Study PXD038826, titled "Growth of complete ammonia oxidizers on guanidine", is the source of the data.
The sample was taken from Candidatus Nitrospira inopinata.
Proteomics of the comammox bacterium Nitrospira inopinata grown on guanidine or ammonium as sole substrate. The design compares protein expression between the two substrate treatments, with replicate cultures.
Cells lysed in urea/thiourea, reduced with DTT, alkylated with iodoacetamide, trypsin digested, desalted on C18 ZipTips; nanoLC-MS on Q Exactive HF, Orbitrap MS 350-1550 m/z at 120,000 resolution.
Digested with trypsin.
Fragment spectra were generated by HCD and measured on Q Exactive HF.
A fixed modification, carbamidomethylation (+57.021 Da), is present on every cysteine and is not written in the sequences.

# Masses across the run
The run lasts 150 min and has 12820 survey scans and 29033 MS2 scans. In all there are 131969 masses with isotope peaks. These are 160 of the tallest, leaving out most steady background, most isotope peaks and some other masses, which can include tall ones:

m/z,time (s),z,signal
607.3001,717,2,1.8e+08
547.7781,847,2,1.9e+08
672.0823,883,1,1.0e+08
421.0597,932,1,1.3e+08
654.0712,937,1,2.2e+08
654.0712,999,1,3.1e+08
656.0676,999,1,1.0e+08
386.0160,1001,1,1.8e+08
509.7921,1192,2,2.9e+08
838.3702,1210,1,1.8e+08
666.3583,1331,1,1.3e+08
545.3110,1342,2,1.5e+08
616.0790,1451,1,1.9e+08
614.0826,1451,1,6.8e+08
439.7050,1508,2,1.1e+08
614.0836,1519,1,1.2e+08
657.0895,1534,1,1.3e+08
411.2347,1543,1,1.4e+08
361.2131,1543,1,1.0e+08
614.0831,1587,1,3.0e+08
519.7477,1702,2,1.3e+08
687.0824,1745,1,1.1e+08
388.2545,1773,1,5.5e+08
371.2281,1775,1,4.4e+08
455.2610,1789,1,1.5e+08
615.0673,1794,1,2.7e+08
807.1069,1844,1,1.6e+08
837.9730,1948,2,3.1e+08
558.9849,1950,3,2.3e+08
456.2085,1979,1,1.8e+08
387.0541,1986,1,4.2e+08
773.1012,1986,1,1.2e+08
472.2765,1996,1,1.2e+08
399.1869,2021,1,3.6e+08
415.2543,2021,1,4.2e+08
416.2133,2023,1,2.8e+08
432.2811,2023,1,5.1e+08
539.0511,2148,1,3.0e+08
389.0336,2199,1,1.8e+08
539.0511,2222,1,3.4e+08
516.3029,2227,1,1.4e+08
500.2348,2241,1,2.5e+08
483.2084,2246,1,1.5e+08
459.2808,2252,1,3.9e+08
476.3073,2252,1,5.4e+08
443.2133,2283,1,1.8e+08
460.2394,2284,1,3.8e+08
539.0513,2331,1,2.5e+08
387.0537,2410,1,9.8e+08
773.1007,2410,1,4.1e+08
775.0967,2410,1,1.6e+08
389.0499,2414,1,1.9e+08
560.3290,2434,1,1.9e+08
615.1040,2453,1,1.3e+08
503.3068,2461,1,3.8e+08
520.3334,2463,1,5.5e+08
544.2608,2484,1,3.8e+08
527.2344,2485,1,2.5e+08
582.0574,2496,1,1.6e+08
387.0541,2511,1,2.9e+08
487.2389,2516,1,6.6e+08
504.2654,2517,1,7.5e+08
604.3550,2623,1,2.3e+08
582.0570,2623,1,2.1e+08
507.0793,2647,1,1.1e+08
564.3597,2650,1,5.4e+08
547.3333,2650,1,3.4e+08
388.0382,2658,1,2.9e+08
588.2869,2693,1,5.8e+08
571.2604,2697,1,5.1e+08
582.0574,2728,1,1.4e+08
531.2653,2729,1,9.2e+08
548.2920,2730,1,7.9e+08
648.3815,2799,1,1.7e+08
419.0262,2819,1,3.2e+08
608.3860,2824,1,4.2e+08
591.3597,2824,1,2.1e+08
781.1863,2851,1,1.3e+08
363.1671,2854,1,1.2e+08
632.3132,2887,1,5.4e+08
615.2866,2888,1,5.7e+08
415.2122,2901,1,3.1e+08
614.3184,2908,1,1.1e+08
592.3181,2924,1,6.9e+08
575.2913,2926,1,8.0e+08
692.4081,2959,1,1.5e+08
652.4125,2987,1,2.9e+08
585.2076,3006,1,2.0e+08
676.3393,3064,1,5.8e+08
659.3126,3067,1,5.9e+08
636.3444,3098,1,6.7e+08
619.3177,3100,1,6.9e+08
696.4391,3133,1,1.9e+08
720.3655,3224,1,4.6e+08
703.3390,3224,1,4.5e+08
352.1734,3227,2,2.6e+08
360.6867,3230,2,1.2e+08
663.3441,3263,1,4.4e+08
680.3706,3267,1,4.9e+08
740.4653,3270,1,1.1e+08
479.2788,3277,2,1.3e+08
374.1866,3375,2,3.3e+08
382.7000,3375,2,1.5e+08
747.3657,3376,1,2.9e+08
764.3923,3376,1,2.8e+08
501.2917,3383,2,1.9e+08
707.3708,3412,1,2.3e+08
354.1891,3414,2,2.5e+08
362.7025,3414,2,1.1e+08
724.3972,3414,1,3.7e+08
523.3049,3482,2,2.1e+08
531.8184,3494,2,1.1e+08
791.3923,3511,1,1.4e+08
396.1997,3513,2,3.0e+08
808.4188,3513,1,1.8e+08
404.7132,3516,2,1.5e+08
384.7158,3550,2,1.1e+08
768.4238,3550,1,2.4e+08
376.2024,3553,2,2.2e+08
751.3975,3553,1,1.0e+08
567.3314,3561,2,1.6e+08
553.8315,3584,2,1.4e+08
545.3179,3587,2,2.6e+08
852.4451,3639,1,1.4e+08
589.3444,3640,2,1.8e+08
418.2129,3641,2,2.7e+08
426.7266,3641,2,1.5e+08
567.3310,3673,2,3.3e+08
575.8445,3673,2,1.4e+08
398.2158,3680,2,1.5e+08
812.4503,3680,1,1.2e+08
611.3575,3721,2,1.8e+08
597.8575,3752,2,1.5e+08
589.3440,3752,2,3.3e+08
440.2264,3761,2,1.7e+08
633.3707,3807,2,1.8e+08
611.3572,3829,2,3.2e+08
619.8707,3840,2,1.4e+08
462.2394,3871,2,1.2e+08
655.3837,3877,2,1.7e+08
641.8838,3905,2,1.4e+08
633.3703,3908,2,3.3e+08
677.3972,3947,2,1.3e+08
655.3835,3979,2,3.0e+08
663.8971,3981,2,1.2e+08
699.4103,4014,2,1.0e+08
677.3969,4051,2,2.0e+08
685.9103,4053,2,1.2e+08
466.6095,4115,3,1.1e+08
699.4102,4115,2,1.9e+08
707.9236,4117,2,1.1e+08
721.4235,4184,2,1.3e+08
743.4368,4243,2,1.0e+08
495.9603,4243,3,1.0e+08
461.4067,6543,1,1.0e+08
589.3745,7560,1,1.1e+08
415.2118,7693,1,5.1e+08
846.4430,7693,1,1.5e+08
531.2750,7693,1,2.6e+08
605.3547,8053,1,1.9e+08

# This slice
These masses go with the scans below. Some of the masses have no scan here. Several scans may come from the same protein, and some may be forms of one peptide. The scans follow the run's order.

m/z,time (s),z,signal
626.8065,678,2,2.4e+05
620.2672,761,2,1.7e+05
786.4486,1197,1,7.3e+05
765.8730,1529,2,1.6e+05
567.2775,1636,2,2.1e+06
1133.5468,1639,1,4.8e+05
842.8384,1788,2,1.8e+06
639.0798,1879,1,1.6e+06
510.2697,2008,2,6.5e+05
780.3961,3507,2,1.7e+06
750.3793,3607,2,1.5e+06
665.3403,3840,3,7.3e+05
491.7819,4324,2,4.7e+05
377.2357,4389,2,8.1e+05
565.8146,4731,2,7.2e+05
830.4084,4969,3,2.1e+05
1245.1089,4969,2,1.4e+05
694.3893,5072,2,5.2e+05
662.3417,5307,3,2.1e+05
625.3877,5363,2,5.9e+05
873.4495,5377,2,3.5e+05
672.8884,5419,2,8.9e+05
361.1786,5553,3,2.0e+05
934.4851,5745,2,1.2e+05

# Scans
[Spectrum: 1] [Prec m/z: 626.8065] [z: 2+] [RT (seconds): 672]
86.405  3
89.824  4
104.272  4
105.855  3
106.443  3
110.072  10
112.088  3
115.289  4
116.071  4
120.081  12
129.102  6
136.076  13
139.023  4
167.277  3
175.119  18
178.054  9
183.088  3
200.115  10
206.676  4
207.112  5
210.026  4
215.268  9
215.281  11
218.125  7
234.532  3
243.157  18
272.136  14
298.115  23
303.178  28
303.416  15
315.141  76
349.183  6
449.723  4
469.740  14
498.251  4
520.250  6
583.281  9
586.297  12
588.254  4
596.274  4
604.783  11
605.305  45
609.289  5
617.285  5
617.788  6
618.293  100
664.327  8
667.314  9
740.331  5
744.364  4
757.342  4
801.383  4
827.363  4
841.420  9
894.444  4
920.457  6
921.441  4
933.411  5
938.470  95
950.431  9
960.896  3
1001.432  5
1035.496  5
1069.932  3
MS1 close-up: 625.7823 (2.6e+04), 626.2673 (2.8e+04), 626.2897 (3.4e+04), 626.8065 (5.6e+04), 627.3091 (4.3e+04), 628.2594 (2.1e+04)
Identified fragments:
112.088  imm(R-NH3)
175.119  y1
200.115  b1
298.115  b2-NH3
303.178  y2
315.141  b2
469.740  y9++
586.297  y5
618.293  precursor-NH3++
667.314  b6
744.364  y7
841.420  y8
920.457  y9-H2O
921.441  y9-NH3
933.411  b9-NH3
938.470  y9
950.431  b9
1035.496  y10-H2O
Top hit: [+43.0058]-RDPPGTPGEQR (strong, 90%)
From: Multicopper oxidase (NITINOP_1014, A0A0S4KPR2, Candidatus Nitrospira)

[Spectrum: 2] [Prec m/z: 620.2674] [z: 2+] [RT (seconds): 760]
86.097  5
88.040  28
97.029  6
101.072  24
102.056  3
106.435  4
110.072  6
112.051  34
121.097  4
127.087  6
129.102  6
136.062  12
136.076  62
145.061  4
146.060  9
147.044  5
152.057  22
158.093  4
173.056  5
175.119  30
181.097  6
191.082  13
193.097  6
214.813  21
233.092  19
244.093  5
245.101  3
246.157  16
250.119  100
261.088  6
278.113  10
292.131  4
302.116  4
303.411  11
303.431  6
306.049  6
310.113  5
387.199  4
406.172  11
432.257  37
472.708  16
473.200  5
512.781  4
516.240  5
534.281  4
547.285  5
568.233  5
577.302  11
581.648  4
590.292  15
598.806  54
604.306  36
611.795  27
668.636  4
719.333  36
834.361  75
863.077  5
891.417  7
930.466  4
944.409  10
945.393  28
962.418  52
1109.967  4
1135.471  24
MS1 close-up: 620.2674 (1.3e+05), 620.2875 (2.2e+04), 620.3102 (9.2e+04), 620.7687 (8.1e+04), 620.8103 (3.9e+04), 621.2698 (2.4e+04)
Identified fragments:
88.040  imm(D)
101.072  imm(Q)
136.076  imm(Y)
145.061  internal DG-CO
158.093  y1-NH3
173.056  internal DG
175.119  y1
244.093  internal QD
246.157  y2
250.119  a2
261.088  b2-NH3
278.113  b2
292.131  internal YQ
406.172  b3
432.257  y4
472.708  y9-H2O++
473.200  y9-NH3++
547.285  y5
604.306  y6
719.333  y7
834.361  y8
944.409  y9-H2O
945.393  y9-NH3
962.418  y9
Top hit: NYQDDGDSVAR (very strong, 99%)
From: succinate dehydrogenase (sdhA, A0A0S4KTC4, Candidatus Nitrospira)

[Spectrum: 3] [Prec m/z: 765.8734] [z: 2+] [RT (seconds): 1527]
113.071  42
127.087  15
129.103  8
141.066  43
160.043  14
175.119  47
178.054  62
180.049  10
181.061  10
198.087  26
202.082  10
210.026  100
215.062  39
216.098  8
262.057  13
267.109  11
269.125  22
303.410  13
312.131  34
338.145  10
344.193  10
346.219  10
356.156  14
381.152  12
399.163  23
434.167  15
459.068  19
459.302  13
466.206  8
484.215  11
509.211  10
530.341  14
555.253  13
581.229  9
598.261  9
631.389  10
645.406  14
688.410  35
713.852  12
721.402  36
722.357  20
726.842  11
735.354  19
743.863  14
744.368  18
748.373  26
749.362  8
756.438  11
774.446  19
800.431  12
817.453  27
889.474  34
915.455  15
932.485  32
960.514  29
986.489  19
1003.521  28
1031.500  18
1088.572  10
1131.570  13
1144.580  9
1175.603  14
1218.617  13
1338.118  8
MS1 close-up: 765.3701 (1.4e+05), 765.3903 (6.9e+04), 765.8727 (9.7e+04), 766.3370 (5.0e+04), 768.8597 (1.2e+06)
Identified fragments:
175.119  y1
338.145  b4-H2O
356.156  b4
645.406  y6
713.852  y14-NH3++
722.357  y14++
756.438  y7-H2O
774.446  y7
889.474  y8
960.514  y9
1088.572  y10
1175.603  y11
Top hit: SPGNSQADEGTALKR (strong, 90%)
From: Serine protease (NITINOP_1488, A0A0S4KRT8, Candidatus Nitrospira)

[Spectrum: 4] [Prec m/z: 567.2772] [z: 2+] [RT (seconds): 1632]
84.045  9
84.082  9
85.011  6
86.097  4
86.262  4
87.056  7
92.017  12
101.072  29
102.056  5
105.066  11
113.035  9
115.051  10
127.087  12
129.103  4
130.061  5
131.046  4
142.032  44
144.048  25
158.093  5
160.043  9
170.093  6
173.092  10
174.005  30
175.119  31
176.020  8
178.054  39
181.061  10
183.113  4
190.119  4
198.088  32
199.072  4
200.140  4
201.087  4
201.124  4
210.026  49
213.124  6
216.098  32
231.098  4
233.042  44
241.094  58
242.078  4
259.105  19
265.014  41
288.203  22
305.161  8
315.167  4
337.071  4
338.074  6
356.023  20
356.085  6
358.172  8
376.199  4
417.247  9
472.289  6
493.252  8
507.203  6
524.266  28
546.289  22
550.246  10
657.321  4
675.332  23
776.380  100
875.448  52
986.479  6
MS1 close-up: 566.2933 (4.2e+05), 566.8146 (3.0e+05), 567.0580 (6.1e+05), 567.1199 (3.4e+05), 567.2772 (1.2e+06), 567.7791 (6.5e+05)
Identified fragments:
84.045  imm(E-H2O)
86.097  imm(L/I)
101.072  imm(Q)
102.056  imm(E)
131.046  b1
158.093  y1-NH3
175.119  y1
241.094  b2-H2O
242.078  b2-NH3
259.105  b2
288.203  y2
358.172  b3
417.247  y3
493.252  y8-H2O++
546.289  y4
657.321  y5-H2O
675.332  y5
776.380  y6
875.448  y7
986.479  y8-NH3
Top hit: [+43.0058]-SQVTEEELR (strong, 90%)
From: Multicopper oxidase (NITINOP_1014, A0A0S4KPR2, Candidatus Nitrospira)

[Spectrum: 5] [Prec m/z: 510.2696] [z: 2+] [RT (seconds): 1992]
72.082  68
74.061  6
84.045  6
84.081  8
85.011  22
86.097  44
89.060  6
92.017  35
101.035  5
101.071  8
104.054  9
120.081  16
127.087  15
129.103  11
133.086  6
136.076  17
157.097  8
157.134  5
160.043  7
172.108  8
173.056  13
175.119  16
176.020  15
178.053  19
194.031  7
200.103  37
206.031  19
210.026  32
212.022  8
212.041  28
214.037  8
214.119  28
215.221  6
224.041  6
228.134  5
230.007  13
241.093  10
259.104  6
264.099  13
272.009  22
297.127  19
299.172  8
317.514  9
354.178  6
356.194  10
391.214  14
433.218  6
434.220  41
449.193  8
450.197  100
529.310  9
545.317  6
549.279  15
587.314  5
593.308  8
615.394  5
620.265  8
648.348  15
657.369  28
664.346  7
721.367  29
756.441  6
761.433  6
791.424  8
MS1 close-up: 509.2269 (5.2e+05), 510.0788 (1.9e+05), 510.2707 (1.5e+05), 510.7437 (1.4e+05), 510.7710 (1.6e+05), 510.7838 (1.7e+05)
Identified fragments:
72.082  imm(V)
74.061  imm(T)
86.097  imm(L/I)
101.035  b1
136.076  imm(Y)
175.119  y1
241.093  b3-H2O
259.104  b3
354.178  b4-H2O
549.279  y4
648.348  y5
761.433  y6
Top hit: [+43.0058]-GGTLVYNPR (weak, 60%)
From: Multicopper oxidase (NITINOP_1014, A0A0S4KPR2, Candidatus Nitrospira), if the peptide is right

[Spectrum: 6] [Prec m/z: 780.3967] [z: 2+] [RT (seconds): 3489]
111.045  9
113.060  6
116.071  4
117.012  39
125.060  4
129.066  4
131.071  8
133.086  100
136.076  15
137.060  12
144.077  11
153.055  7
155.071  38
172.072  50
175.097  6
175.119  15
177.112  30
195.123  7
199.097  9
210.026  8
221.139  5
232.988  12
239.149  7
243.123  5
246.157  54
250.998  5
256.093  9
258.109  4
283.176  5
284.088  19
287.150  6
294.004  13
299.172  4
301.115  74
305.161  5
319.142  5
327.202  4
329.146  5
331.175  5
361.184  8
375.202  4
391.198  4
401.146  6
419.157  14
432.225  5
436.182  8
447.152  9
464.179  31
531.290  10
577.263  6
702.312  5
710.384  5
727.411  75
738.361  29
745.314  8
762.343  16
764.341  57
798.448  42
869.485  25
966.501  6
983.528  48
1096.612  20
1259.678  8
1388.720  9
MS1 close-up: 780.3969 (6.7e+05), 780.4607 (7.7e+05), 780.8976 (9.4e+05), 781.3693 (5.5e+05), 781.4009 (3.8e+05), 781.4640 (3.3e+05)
Identified fragments:
136.076  imm(Y)
144.077  a1
172.072  b1
175.119  y1
246.157  y2
284.088  b2-NH3
299.172  internal LNA
301.115  b2
361.184  y3
391.198  internal YLN
436.182  a3
447.152  b3-NH3
464.179  b3
531.290  y5
577.263  b4
710.384  y7-NH3
727.411  y7
745.314  b6-NH3
762.343  b6
798.448  y8
869.485  y9
966.501  y10-NH3
983.528  y10
1096.612  y11
1259.678  y12
1388.720  y13
Top hit: [+43.0058]-QEYLNAAPVGIDAR (strong, 90%)
From: Serine protease (NITINOP_1488, A0A0S4KRT8, Candidatus Nitrospira)

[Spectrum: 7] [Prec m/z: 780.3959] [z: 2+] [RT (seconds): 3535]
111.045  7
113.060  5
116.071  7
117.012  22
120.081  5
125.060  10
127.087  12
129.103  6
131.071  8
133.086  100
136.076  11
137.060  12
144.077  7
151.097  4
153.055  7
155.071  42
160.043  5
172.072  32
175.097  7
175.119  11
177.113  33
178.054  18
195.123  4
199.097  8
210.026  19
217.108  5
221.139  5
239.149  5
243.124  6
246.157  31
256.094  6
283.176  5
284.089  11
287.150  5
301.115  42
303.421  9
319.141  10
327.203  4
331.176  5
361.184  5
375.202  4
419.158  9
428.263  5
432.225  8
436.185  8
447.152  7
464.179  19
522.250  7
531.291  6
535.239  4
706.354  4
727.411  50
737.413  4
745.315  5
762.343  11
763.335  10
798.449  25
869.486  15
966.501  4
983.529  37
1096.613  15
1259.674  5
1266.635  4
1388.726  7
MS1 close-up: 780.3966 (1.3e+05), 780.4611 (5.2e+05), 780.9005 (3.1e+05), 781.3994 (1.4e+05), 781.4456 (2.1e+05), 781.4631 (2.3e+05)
Same precursor as scan 6. Shared peaks include that scan's y5, y7, y8, y9, y10, y11, y12 and y13.
Identified fragments:
136.076  imm(Y)
144.077  a1
172.072  b1
175.119  y1
246.157  y2
284.089  b2-NH3
301.115  b2
361.184  y3
436.185  a3
447.152  b3-NH3
464.179  b3
531.291  y5
727.411  y7
745.315  b6-NH3
762.343  b6
798.449  y8
869.486  y9
966.501  y10-NH3
983.529  y10
1096.613  y11
1259.674  y12
1388.726  y13
Top hit: [+43.0058]-QEYLNAAPVGIDAR (strong, 90%)
From: Serine protease (NITINOP_1488, A0A0S4KRT8, Candidatus Nitrospira)

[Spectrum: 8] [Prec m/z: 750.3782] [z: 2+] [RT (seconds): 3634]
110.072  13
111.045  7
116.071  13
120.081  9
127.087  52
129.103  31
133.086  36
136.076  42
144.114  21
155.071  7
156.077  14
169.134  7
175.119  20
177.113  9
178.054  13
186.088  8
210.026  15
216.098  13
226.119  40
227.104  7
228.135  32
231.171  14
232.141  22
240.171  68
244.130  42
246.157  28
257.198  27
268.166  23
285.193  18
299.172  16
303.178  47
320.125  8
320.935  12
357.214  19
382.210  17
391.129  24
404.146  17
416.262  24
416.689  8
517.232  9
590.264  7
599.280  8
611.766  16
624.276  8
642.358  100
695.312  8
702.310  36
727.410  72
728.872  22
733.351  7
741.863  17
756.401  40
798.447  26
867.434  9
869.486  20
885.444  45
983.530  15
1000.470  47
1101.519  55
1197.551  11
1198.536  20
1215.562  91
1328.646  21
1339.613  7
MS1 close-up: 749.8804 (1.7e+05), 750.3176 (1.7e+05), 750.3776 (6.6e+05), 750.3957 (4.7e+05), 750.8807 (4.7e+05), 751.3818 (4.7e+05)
Against scan 7, the neutral mass is about 60.04 Da lighter. The peaks in common include scan 7's y1, y2, y7, y8, y9 and y10. Shifted by that mass: that scan's b3 to 404.146, b6 to 702.310.
Identified fragments:
136.076  imm(Y)
175.119  y1
246.157  y2
404.146  b3
517.232  b4
702.310  b6
727.410  y7
741.863  precursor-NH3++
798.447  y8
869.486  y9
983.530  y10
Top hit: [-17.0265]-QEYLNAAPVGIDAR (very strong, 99%)
From: Serine protease (NITINOP_1488, A0A0S4KRT8, Candidatus Nitrospira)

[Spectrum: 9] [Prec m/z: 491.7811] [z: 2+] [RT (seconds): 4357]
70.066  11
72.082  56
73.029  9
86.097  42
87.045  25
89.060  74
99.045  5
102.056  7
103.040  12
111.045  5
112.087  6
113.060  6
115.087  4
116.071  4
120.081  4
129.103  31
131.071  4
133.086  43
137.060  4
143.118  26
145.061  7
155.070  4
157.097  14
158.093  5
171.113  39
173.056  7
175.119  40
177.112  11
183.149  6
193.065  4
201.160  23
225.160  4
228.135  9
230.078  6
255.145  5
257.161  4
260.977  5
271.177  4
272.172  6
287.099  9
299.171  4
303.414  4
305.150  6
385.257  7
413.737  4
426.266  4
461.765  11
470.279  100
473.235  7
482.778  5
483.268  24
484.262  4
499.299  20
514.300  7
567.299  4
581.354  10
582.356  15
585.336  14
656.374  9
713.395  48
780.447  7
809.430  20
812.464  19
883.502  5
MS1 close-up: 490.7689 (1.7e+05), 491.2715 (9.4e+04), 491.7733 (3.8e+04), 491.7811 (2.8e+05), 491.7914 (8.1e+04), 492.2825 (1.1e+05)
Identified fragments: nothing assigned
Top hit: no peptide assigned

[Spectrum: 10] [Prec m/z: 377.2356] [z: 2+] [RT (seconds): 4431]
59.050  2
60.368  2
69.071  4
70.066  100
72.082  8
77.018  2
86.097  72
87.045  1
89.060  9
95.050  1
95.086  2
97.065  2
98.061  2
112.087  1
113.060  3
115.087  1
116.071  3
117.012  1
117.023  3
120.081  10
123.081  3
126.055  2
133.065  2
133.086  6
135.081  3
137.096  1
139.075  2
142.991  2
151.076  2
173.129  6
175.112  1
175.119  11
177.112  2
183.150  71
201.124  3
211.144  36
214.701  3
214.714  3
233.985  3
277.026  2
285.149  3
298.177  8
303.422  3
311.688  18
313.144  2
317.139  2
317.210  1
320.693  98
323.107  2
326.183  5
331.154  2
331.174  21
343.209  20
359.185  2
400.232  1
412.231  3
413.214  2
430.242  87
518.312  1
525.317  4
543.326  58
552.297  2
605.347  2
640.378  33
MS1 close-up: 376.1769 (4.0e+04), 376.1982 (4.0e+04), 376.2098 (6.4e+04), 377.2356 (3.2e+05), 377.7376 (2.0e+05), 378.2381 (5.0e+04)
Identified fragments:
70.066  imm(P)
86.097  imm(L/I)
112.087  imm(R-NH3)
173.129  internal LS-CO
175.119  y1
183.150  a2
201.124  internal LS
211.144  b2
298.177  internal PLS
311.688  y6-H2O++
320.693  y6++
326.183  y3-NH3
343.209  y3
412.231  y4-H2O
413.214  y4-NH3
430.242  y4
525.317  y5-H2O
543.326  y5
640.378  y6
Top hit: IPLSPAR (strong, 95%)
From: Serine protease (NITINOP_1488, A0A0S4KRT8, Candidatus Nitrospira)

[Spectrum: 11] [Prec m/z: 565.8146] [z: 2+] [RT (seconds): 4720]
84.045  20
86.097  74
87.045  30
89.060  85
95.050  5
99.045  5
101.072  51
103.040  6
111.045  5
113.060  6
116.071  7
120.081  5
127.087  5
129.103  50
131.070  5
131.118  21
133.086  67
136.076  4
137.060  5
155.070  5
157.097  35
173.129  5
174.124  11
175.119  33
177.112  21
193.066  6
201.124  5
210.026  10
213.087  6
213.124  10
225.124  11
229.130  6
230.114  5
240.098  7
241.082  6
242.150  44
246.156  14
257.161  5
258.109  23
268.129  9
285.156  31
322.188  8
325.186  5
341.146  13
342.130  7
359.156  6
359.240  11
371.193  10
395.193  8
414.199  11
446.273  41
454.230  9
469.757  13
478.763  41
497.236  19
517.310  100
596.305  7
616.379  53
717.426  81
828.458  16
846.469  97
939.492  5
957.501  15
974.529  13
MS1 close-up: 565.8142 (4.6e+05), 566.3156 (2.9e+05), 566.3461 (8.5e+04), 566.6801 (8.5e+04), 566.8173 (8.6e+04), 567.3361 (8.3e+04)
Identified fragments:
84.045  imm(E-H2O)
86.097  imm(L/I)
101.072  imm(Q)
129.103  a1
157.097  b1
173.129  internal TV-CO
175.119  y1
201.124  internal TV
229.130  y2-NH3
230.114  internal QE-CO
240.098  internal QE-H2O
246.156  y2
257.161  a2
258.109  internal QE
268.129  b2-NH3
285.156  b2
341.146  internal QET-H2O
359.156  internal QET
359.240  y3
414.199  b3
446.273  y4
478.763  y9-H2O++
497.236  b4-H2O
517.310  y5
596.305  b5-H2O
616.379  y6
717.426  y7
828.458  y8-H2O
846.469  y8
957.501  y9-NH3
974.529  y9
Top hit: [+43.0058]-LQETVASLAR (strong, 90%)
From: Serine protease (NITINOP_1488, A0A0S4KRT8, Candidatus Nitrospira)

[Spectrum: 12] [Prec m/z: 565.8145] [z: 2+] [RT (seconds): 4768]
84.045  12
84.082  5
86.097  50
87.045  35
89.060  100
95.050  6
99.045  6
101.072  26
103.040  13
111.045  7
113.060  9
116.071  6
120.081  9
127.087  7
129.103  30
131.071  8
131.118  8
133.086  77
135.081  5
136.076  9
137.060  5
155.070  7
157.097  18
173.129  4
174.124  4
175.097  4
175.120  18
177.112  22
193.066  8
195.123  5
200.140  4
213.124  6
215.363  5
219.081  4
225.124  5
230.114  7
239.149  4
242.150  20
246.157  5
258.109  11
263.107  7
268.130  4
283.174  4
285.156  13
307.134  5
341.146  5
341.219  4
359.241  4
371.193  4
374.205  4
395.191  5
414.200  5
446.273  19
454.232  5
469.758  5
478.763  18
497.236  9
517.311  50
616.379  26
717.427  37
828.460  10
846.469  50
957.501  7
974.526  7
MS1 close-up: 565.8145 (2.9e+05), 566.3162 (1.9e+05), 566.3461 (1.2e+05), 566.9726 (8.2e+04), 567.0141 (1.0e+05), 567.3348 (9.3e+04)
Same precursor as scan 11. The peaks in common include scan 11's y2, y3, y4, y5, y6, y7, y8 and y9.
Identified fragments:
84.045  imm(E-H2O)
86.097  imm(L/I)
101.072  imm(Q)
129.103  a1
157.097  b1
175.120  y1
230.114  internal QE-CO
246.157  y2
258.109  internal QE
268.130  b2-NH3
285.156  b2
359.241  y3
414.200  b3
446.273  y4
478.763  y9-H2O++
497.236  b4-H2O
517.311  y5
616.379  y6
717.427  y7
828.460  y8-H2O
846.469  y8
957.501  y9-NH3
974.526  y9
Top hit: [+43.0058]-LQETVASLAR (strong, 90%)
From: Serine protease (NITINOP_1488, A0A0S4KRT8, Candidatus Nitrospira)

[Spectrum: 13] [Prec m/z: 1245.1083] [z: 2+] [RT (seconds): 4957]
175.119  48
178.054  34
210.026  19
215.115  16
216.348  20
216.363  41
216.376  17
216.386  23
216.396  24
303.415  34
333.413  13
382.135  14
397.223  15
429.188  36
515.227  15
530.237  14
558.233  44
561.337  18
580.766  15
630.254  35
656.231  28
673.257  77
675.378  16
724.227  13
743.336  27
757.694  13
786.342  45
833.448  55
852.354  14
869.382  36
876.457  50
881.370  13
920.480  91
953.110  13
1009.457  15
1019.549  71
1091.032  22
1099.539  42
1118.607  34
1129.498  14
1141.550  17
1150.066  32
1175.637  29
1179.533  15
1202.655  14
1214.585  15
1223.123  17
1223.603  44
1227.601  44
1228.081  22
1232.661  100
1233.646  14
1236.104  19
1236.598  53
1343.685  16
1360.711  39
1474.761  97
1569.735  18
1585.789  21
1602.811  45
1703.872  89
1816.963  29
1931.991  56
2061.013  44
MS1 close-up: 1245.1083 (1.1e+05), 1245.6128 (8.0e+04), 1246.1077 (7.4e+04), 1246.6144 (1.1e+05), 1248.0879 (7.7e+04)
Identified fragments:
175.119  y1
382.135  internal HED
429.188  b3
530.237  a4
558.233  b4
561.337  y5
673.257  b5
675.378  y6
786.342  b6
833.448  y8
869.382  b7-H2O
920.480  y9
1019.549  y10
1091.032  y21-NH3++
1099.539  y21++
1118.607  y11
1129.498  b9
1141.550  y22-NH3++
1150.066  y22++
1175.637  y12
1232.661  y13
1236.104  precursor-H2O++
1236.598  precursor-NH3++
1343.685  y14-NH3
1360.711  y14
1474.761  y15
1569.735  b14
1585.789  y16-NH3
1602.811  y16
1703.872  y17
1816.963  y18
1931.991  y19
2061.013  y20
Top hit: [+43.0058]-FTHEDLTQNQGGVVSGTNSSVLR (strong, 90%)
From: Serine protease (NITINOP_1488, A0A0S4KRT8, Candidatus Nitrospira)

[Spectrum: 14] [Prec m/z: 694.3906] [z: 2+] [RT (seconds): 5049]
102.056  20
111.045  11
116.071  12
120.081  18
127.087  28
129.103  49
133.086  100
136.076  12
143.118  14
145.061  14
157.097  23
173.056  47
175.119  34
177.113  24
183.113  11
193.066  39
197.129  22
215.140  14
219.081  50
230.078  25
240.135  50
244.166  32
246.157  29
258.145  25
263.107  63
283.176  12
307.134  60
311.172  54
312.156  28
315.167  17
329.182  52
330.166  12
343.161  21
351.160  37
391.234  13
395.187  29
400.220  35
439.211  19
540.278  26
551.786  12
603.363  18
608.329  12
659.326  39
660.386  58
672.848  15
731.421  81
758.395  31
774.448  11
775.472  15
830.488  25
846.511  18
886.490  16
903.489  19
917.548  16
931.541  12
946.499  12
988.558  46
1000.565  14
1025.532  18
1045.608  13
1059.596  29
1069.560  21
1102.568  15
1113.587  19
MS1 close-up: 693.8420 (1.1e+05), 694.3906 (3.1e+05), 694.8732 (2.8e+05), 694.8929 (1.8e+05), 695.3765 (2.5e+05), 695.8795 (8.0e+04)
Identified fragments:
120.081  imm(F)
129.103  a1
157.097  b1
175.119  y1
240.135  b2-H2O
258.145  b2
311.172  b3-H2O
329.182  b3
400.220  b4
540.278  b6-H2O
603.363  y5
660.386  y6
731.421  y7
830.488  y8
931.541  y9
988.558  y10
1059.596  y11
Top hit: [+43.0058]-LTAAGTVAGPALFR (strong, 90%)
From: Multicopper oxidase (NITINOP_1014, A0A0S4KPR2, Candidatus Nitrospira)

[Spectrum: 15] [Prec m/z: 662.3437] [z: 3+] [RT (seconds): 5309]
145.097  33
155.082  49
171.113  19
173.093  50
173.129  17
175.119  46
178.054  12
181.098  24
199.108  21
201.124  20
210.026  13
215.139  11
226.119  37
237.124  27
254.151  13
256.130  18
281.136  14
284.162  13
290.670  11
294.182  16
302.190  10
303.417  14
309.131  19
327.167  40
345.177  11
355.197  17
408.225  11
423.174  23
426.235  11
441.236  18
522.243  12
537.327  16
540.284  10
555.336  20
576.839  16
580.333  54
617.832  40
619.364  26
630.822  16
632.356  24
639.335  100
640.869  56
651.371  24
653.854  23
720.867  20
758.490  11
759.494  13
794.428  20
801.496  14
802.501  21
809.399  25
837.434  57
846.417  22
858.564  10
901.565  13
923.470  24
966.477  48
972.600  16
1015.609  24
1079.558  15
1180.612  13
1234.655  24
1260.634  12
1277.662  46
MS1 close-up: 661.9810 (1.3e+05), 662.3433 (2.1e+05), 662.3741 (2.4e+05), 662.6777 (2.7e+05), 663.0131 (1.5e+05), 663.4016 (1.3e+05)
Identified fragments:
145.097  a2
155.082  b2-H2O
171.113  internal PT-CO
173.093  b2
173.129  internal TV-CO
175.119  y1
181.098  internal PT-H2O
199.108  internal PT
201.124  internal TV
215.139  internal TI
226.119  b3-H2O
290.670  y4++
327.167  b4-H2O
345.177  b4
426.235  b5-H2O
441.236  internal PTIE
540.284  y9++
580.333  y4
630.822  y11-NH3++
639.335  y11++
651.371  y5
720.867  y12++
837.434  y7
966.477  y8
1079.558  y9
1180.612  y10
1260.634  y11-NH3
1277.662  y11
Top hit: ATATVTYPTIEGEAPK[+43.0058]HR (strong, 90%)
From: Multicopper oxidase (NITINOP_1014, A0A0S4KPR2, Candidatus Nitrospira)

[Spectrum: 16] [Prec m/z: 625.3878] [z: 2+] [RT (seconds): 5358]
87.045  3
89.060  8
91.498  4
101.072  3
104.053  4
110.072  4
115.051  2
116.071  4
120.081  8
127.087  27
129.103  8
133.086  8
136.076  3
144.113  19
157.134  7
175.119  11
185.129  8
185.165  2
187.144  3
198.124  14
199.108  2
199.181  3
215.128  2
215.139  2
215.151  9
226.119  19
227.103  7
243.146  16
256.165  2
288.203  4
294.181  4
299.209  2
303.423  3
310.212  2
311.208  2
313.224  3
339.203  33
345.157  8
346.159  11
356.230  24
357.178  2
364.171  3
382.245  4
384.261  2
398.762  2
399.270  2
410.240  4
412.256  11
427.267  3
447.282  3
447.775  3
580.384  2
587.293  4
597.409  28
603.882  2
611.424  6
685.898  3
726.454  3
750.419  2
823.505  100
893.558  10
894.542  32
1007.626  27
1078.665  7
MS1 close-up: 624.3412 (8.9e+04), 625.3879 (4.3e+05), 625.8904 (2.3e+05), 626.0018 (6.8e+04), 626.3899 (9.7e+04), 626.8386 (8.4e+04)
Identified fragments:
144.113  a1
157.134  internal AL-CO
175.119  y1
185.129  internal AL
199.108  internal PE-CO
215.151  a2
226.119  b2-NH3
227.103  internal PE
243.146  b2
256.165  internal ALA
288.203  y2
299.209  y5++
310.212  internal PLV
339.203  b3-NH3
356.230  b3
399.270  a4
410.240  b4-NH3
412.256  y7++
427.267  b4
447.775  y8++
580.384  y5-NH3
597.409  y5
726.454  y6
750.419  b7
823.505  y7
894.542  y8
1007.626  y9
1078.665  y10
Top hit: K[+43.0058]ALAPEPLVIR (strong, 85%) / [+43.0058]-KALAPEPLVIR (very weak, 5%)
These differ only in where the modification sits.
From: Multicopper oxidase (NITINOP_1014, A0A0S4KPR2, Candidatus Nitrospira)

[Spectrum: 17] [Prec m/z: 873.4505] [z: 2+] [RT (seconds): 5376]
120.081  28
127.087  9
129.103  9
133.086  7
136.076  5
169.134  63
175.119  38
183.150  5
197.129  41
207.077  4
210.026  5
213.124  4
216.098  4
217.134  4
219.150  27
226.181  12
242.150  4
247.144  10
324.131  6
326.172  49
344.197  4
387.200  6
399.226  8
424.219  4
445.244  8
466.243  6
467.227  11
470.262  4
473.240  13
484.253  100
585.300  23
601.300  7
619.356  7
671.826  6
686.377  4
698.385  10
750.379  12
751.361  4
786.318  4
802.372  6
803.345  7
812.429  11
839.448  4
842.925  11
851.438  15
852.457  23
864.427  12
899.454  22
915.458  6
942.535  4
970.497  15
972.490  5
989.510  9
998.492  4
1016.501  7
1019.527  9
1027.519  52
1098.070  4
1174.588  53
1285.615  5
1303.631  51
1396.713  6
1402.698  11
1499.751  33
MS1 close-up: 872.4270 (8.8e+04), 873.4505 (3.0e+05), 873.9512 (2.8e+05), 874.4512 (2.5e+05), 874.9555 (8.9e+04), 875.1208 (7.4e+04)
Identified fragments:
120.081  imm(F)
169.134  internal VP-CO
175.119  y1
197.129  internal VP
216.098  internal GAS
219.150  a2
247.144  b2
326.172  internal PVE
344.197  b3
387.200  y3
466.243  y4-H2O
467.227  y4-NH3
473.240  internal PVEF
484.253  y4
585.300  y5
601.300  internal PVEFGA
698.385  y6
750.379  y14++
812.429  y7
899.454  y8
970.497  y9
1027.519  y10
1174.588  y11
1285.615  y12-H2O
1303.631  y12
1402.698  y13
1499.751  y14
Top hit: FVPVEFGASNLTPPDR (very strong, 99%)
From: Multicopper oxidase (NITINOP_1014, A0A0S4KPR2, Candidatus Nitrospira)

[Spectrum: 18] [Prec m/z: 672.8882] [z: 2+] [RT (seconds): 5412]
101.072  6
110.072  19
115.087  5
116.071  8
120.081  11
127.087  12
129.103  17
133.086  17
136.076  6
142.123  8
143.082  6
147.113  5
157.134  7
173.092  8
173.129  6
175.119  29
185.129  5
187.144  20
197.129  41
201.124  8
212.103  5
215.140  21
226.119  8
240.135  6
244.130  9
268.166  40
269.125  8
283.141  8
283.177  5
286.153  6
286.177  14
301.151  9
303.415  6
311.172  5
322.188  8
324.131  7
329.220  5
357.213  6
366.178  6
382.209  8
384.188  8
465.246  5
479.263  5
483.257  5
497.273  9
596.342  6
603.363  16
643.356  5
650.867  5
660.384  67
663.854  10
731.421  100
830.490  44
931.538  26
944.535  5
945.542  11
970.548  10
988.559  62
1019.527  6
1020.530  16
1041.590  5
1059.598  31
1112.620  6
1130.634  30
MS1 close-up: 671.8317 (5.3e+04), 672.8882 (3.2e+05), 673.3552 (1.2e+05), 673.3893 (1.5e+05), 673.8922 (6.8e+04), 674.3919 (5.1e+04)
Against scan 14, this peptide measures about 43.00 Da lighter. The peaks in common include that scan's y1, y5, y6, y7, y8, y9, y10 and y11. Moved by the same mass: that scan's b2 to 215.140, b3 to 286.177, b4 to 357.213.
Identified fragments:
115.087  internal AA-CO
120.081  imm(F)
143.082  internal AA
157.134  internal AL-CO
173.092  internal TA
173.129  internal TV-CO
175.119  y1
185.129  internal AL
187.144  a2
197.129  b2-H2O
201.124  internal TV
215.140  b2
226.119  internal AGP
244.130  internal TAA
268.166  b3-H2O
286.177  b3
301.151  internal TAAG
322.188  y2
329.220  a4
357.213  b4
497.273  b6-H2O
596.342  b7-H2O
603.363  y5
643.356  y6-NH3
660.384  y6
731.421  y7
830.490  y8
931.538  y9
970.548  y10-H2O
988.559  y10
1041.590  y11-H2O
1059.598  y11
1112.620  y12-H2O
1130.634  y12
Top hit: LTAAGTVAGPALFR (very strong, 99%)
From: Multicopper oxidase (NITINOP_1014, A0A0S4KPR2, Candidatus Nitrospira)

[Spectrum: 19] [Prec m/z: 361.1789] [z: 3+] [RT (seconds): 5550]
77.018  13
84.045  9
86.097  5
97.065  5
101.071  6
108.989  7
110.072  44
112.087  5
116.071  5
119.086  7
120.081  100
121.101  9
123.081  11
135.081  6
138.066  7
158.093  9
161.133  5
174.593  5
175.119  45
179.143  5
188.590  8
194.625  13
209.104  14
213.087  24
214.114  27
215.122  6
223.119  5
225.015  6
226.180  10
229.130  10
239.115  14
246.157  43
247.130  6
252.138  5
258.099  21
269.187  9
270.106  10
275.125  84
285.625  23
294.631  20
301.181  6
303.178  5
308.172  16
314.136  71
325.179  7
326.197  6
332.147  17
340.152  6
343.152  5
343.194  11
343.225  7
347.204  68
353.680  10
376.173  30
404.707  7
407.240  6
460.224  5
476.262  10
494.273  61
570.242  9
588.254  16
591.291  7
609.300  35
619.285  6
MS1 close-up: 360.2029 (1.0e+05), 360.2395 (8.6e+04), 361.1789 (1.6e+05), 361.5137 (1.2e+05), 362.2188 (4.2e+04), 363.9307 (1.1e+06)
Identified fragments:
110.072  imm(H)
112.087  imm(R-NH3)
120.081  imm(F)
138.066  b2++
158.093  y1-NH3
175.119  y1
188.590  b3++
213.087  internal PD
229.130  y2-NH3
239.115  internal HT
246.157  y2
247.130  a2
275.125  b2
285.625  b5-H2O++
294.631  b5++
314.136  internal TPD
347.204  y3
353.680  y6++
376.173  b3
476.262  y4-H2O
494.273  y4
570.242  b5-H2O
588.254  b5
591.291  y5-H2O
609.300  y5
Top hit: HHTPDFTAR (very strong, 99%)
From: Serine protease (NITINOP_1488, A0A0S4KRT8, Candidatus Nitrospira)

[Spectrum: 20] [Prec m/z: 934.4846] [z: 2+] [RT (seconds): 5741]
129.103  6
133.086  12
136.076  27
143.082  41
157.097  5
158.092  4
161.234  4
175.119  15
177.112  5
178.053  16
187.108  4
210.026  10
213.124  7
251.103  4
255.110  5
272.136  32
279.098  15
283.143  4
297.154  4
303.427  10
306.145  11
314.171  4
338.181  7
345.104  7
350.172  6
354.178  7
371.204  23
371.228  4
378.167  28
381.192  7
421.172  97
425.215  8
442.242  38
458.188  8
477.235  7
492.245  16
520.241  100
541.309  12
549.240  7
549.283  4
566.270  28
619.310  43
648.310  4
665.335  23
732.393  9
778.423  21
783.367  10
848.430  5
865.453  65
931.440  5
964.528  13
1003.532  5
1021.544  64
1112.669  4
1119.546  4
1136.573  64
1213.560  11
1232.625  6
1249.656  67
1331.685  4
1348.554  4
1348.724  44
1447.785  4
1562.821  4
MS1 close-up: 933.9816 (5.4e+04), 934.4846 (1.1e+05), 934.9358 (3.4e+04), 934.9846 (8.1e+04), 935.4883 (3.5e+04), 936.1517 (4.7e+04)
Identified fragments:
129.103  internal GV-CO
136.076  imm(Y)
143.082  b1
157.097  internal GV
158.092  y1-NH3
175.119  y1
187.108  internal VS
251.103  internal YD-CO
279.098  internal YD
306.145  b2
314.171  internal DVV
338.181  y2
378.167  internal YDV
421.172  b3
477.235  internal YDVV
492.245  a4
520.241  b4
549.240  y4-NH3
566.270  y4
619.310  b5
648.310  y5-NH3
665.335  y5
732.393  b6
778.423  y6
848.430  y7-NH3
865.453  y7
964.528  y8
1003.532  y9-H2O
1021.544  y9
1119.546  y10-NH3
1136.573  y10
1232.625  y11-NH3
1249.656  y11
1348.724  y12
1447.785  y13
1562.821  y14
Top hit: [+43.0058]-VYDVVIDGVSLVNNYR (strong, 90%)
From: Putative ABC transporter, auxiliary component, ATP-dependent toluene efflux transporter (NITINOP_1574, A0A0S4KRA5, Candidatus Nitrospira)

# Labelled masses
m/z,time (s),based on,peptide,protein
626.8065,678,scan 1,[+43.0058]-RDPPGTPGEQR,Multicopper oxidase (A0A0S4KPR2)
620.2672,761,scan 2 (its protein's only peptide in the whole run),NYQDDGDSVAR,sdhA (rests on one peptide)
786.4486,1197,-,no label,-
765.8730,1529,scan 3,SPGNSQADEGTALKR,Serine protease (A0A0S4KRT8)
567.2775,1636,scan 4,[+43.0058]-SQVTEEELR,Multicopper oxidase (A0A0S4KPR2)
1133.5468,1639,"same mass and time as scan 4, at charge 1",[+43.0058]-SQVTEEELR,Multicopper oxidase (A0A0S4KPR2)
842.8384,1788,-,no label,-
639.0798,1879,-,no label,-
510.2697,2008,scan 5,[+43.0058]-GGTLVYNPR (uncertain),"Multicopper oxidase (A0A0S4KPR2), if the peptide is right"
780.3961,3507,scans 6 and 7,[+43.0058]-QEYLNAAPVGIDAR,Serine protease (A0A0S4KRT8)
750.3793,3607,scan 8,[-17.0265]-QEYLNAAPVGIDAR,Serine protease (A0A0S4KRT8)
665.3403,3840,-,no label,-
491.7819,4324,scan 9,no label,-
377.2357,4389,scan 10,IPLSPAR,Serine protease (A0A0S4KRT8)
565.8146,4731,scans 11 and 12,[+43.0058]-LQETVASLAR,Serine protease (A0A0S4KRT8)
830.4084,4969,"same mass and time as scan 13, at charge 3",[+43.0058]-FTHEDLTQNQGGVVSGTNSSVLR,Serine protease (A0A0S4KRT8)
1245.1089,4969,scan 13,[+43.0058]-FTHEDLTQNQGGVVSGTNSSVLR,Serine protease (A0A0S4KRT8)
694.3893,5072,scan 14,[+43.0058]-LTAAGTVAGPALFR,Multicopper oxidase (A0A0S4KPR2)
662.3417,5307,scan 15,ATATVTYPTIEGEAPK[+43.0058]HR,Multicopper oxidase (A0A0S4KPR2)
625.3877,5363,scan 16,K[+43.0058]ALAPEPLVIR (site uncertain),Multicopper oxidase (A0A0S4KPR2)
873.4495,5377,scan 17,FVPVEFGASNLTPPDR,Multicopper oxidase (A0A0S4KPR2)
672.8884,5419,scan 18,LTAAGTVAGPALFR,Multicopper oxidase (A0A0S4KPR2)
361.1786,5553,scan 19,HHTPDFTAR,Serine protease (A0A0S4KRT8)
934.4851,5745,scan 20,[+43.0058]-VYDVVIDGVSLVNNYR,"Putative ABC transporter, auxiliary component, ATP-dependent toluene efflux transporter (A0A0S4KRA5)"

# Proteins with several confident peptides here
- Scans 1, 4, 14, 15, 16, 17 and 18: 6 peptides of Multicopper oxidase (NITINOP_1014, A0A0S4KPR2, Candidatus Nitrospira). These scans cover residues 199-209, 306-314, 819-832, 929-939, 1963-1978 and 2021-2038 of its 2288 residues. Scan 5 may belong here too.
- Scans 3, 6, 7, 8, 10, 11, 12, 13 and 19: 6 peptides of Serine protease (NITINOP_1488, A0A0S4KRT8, Candidatus Nitrospira). These scans cover residues 11-25, 77-86, 149-171, 195-217 and 461-467 of its 611 residues.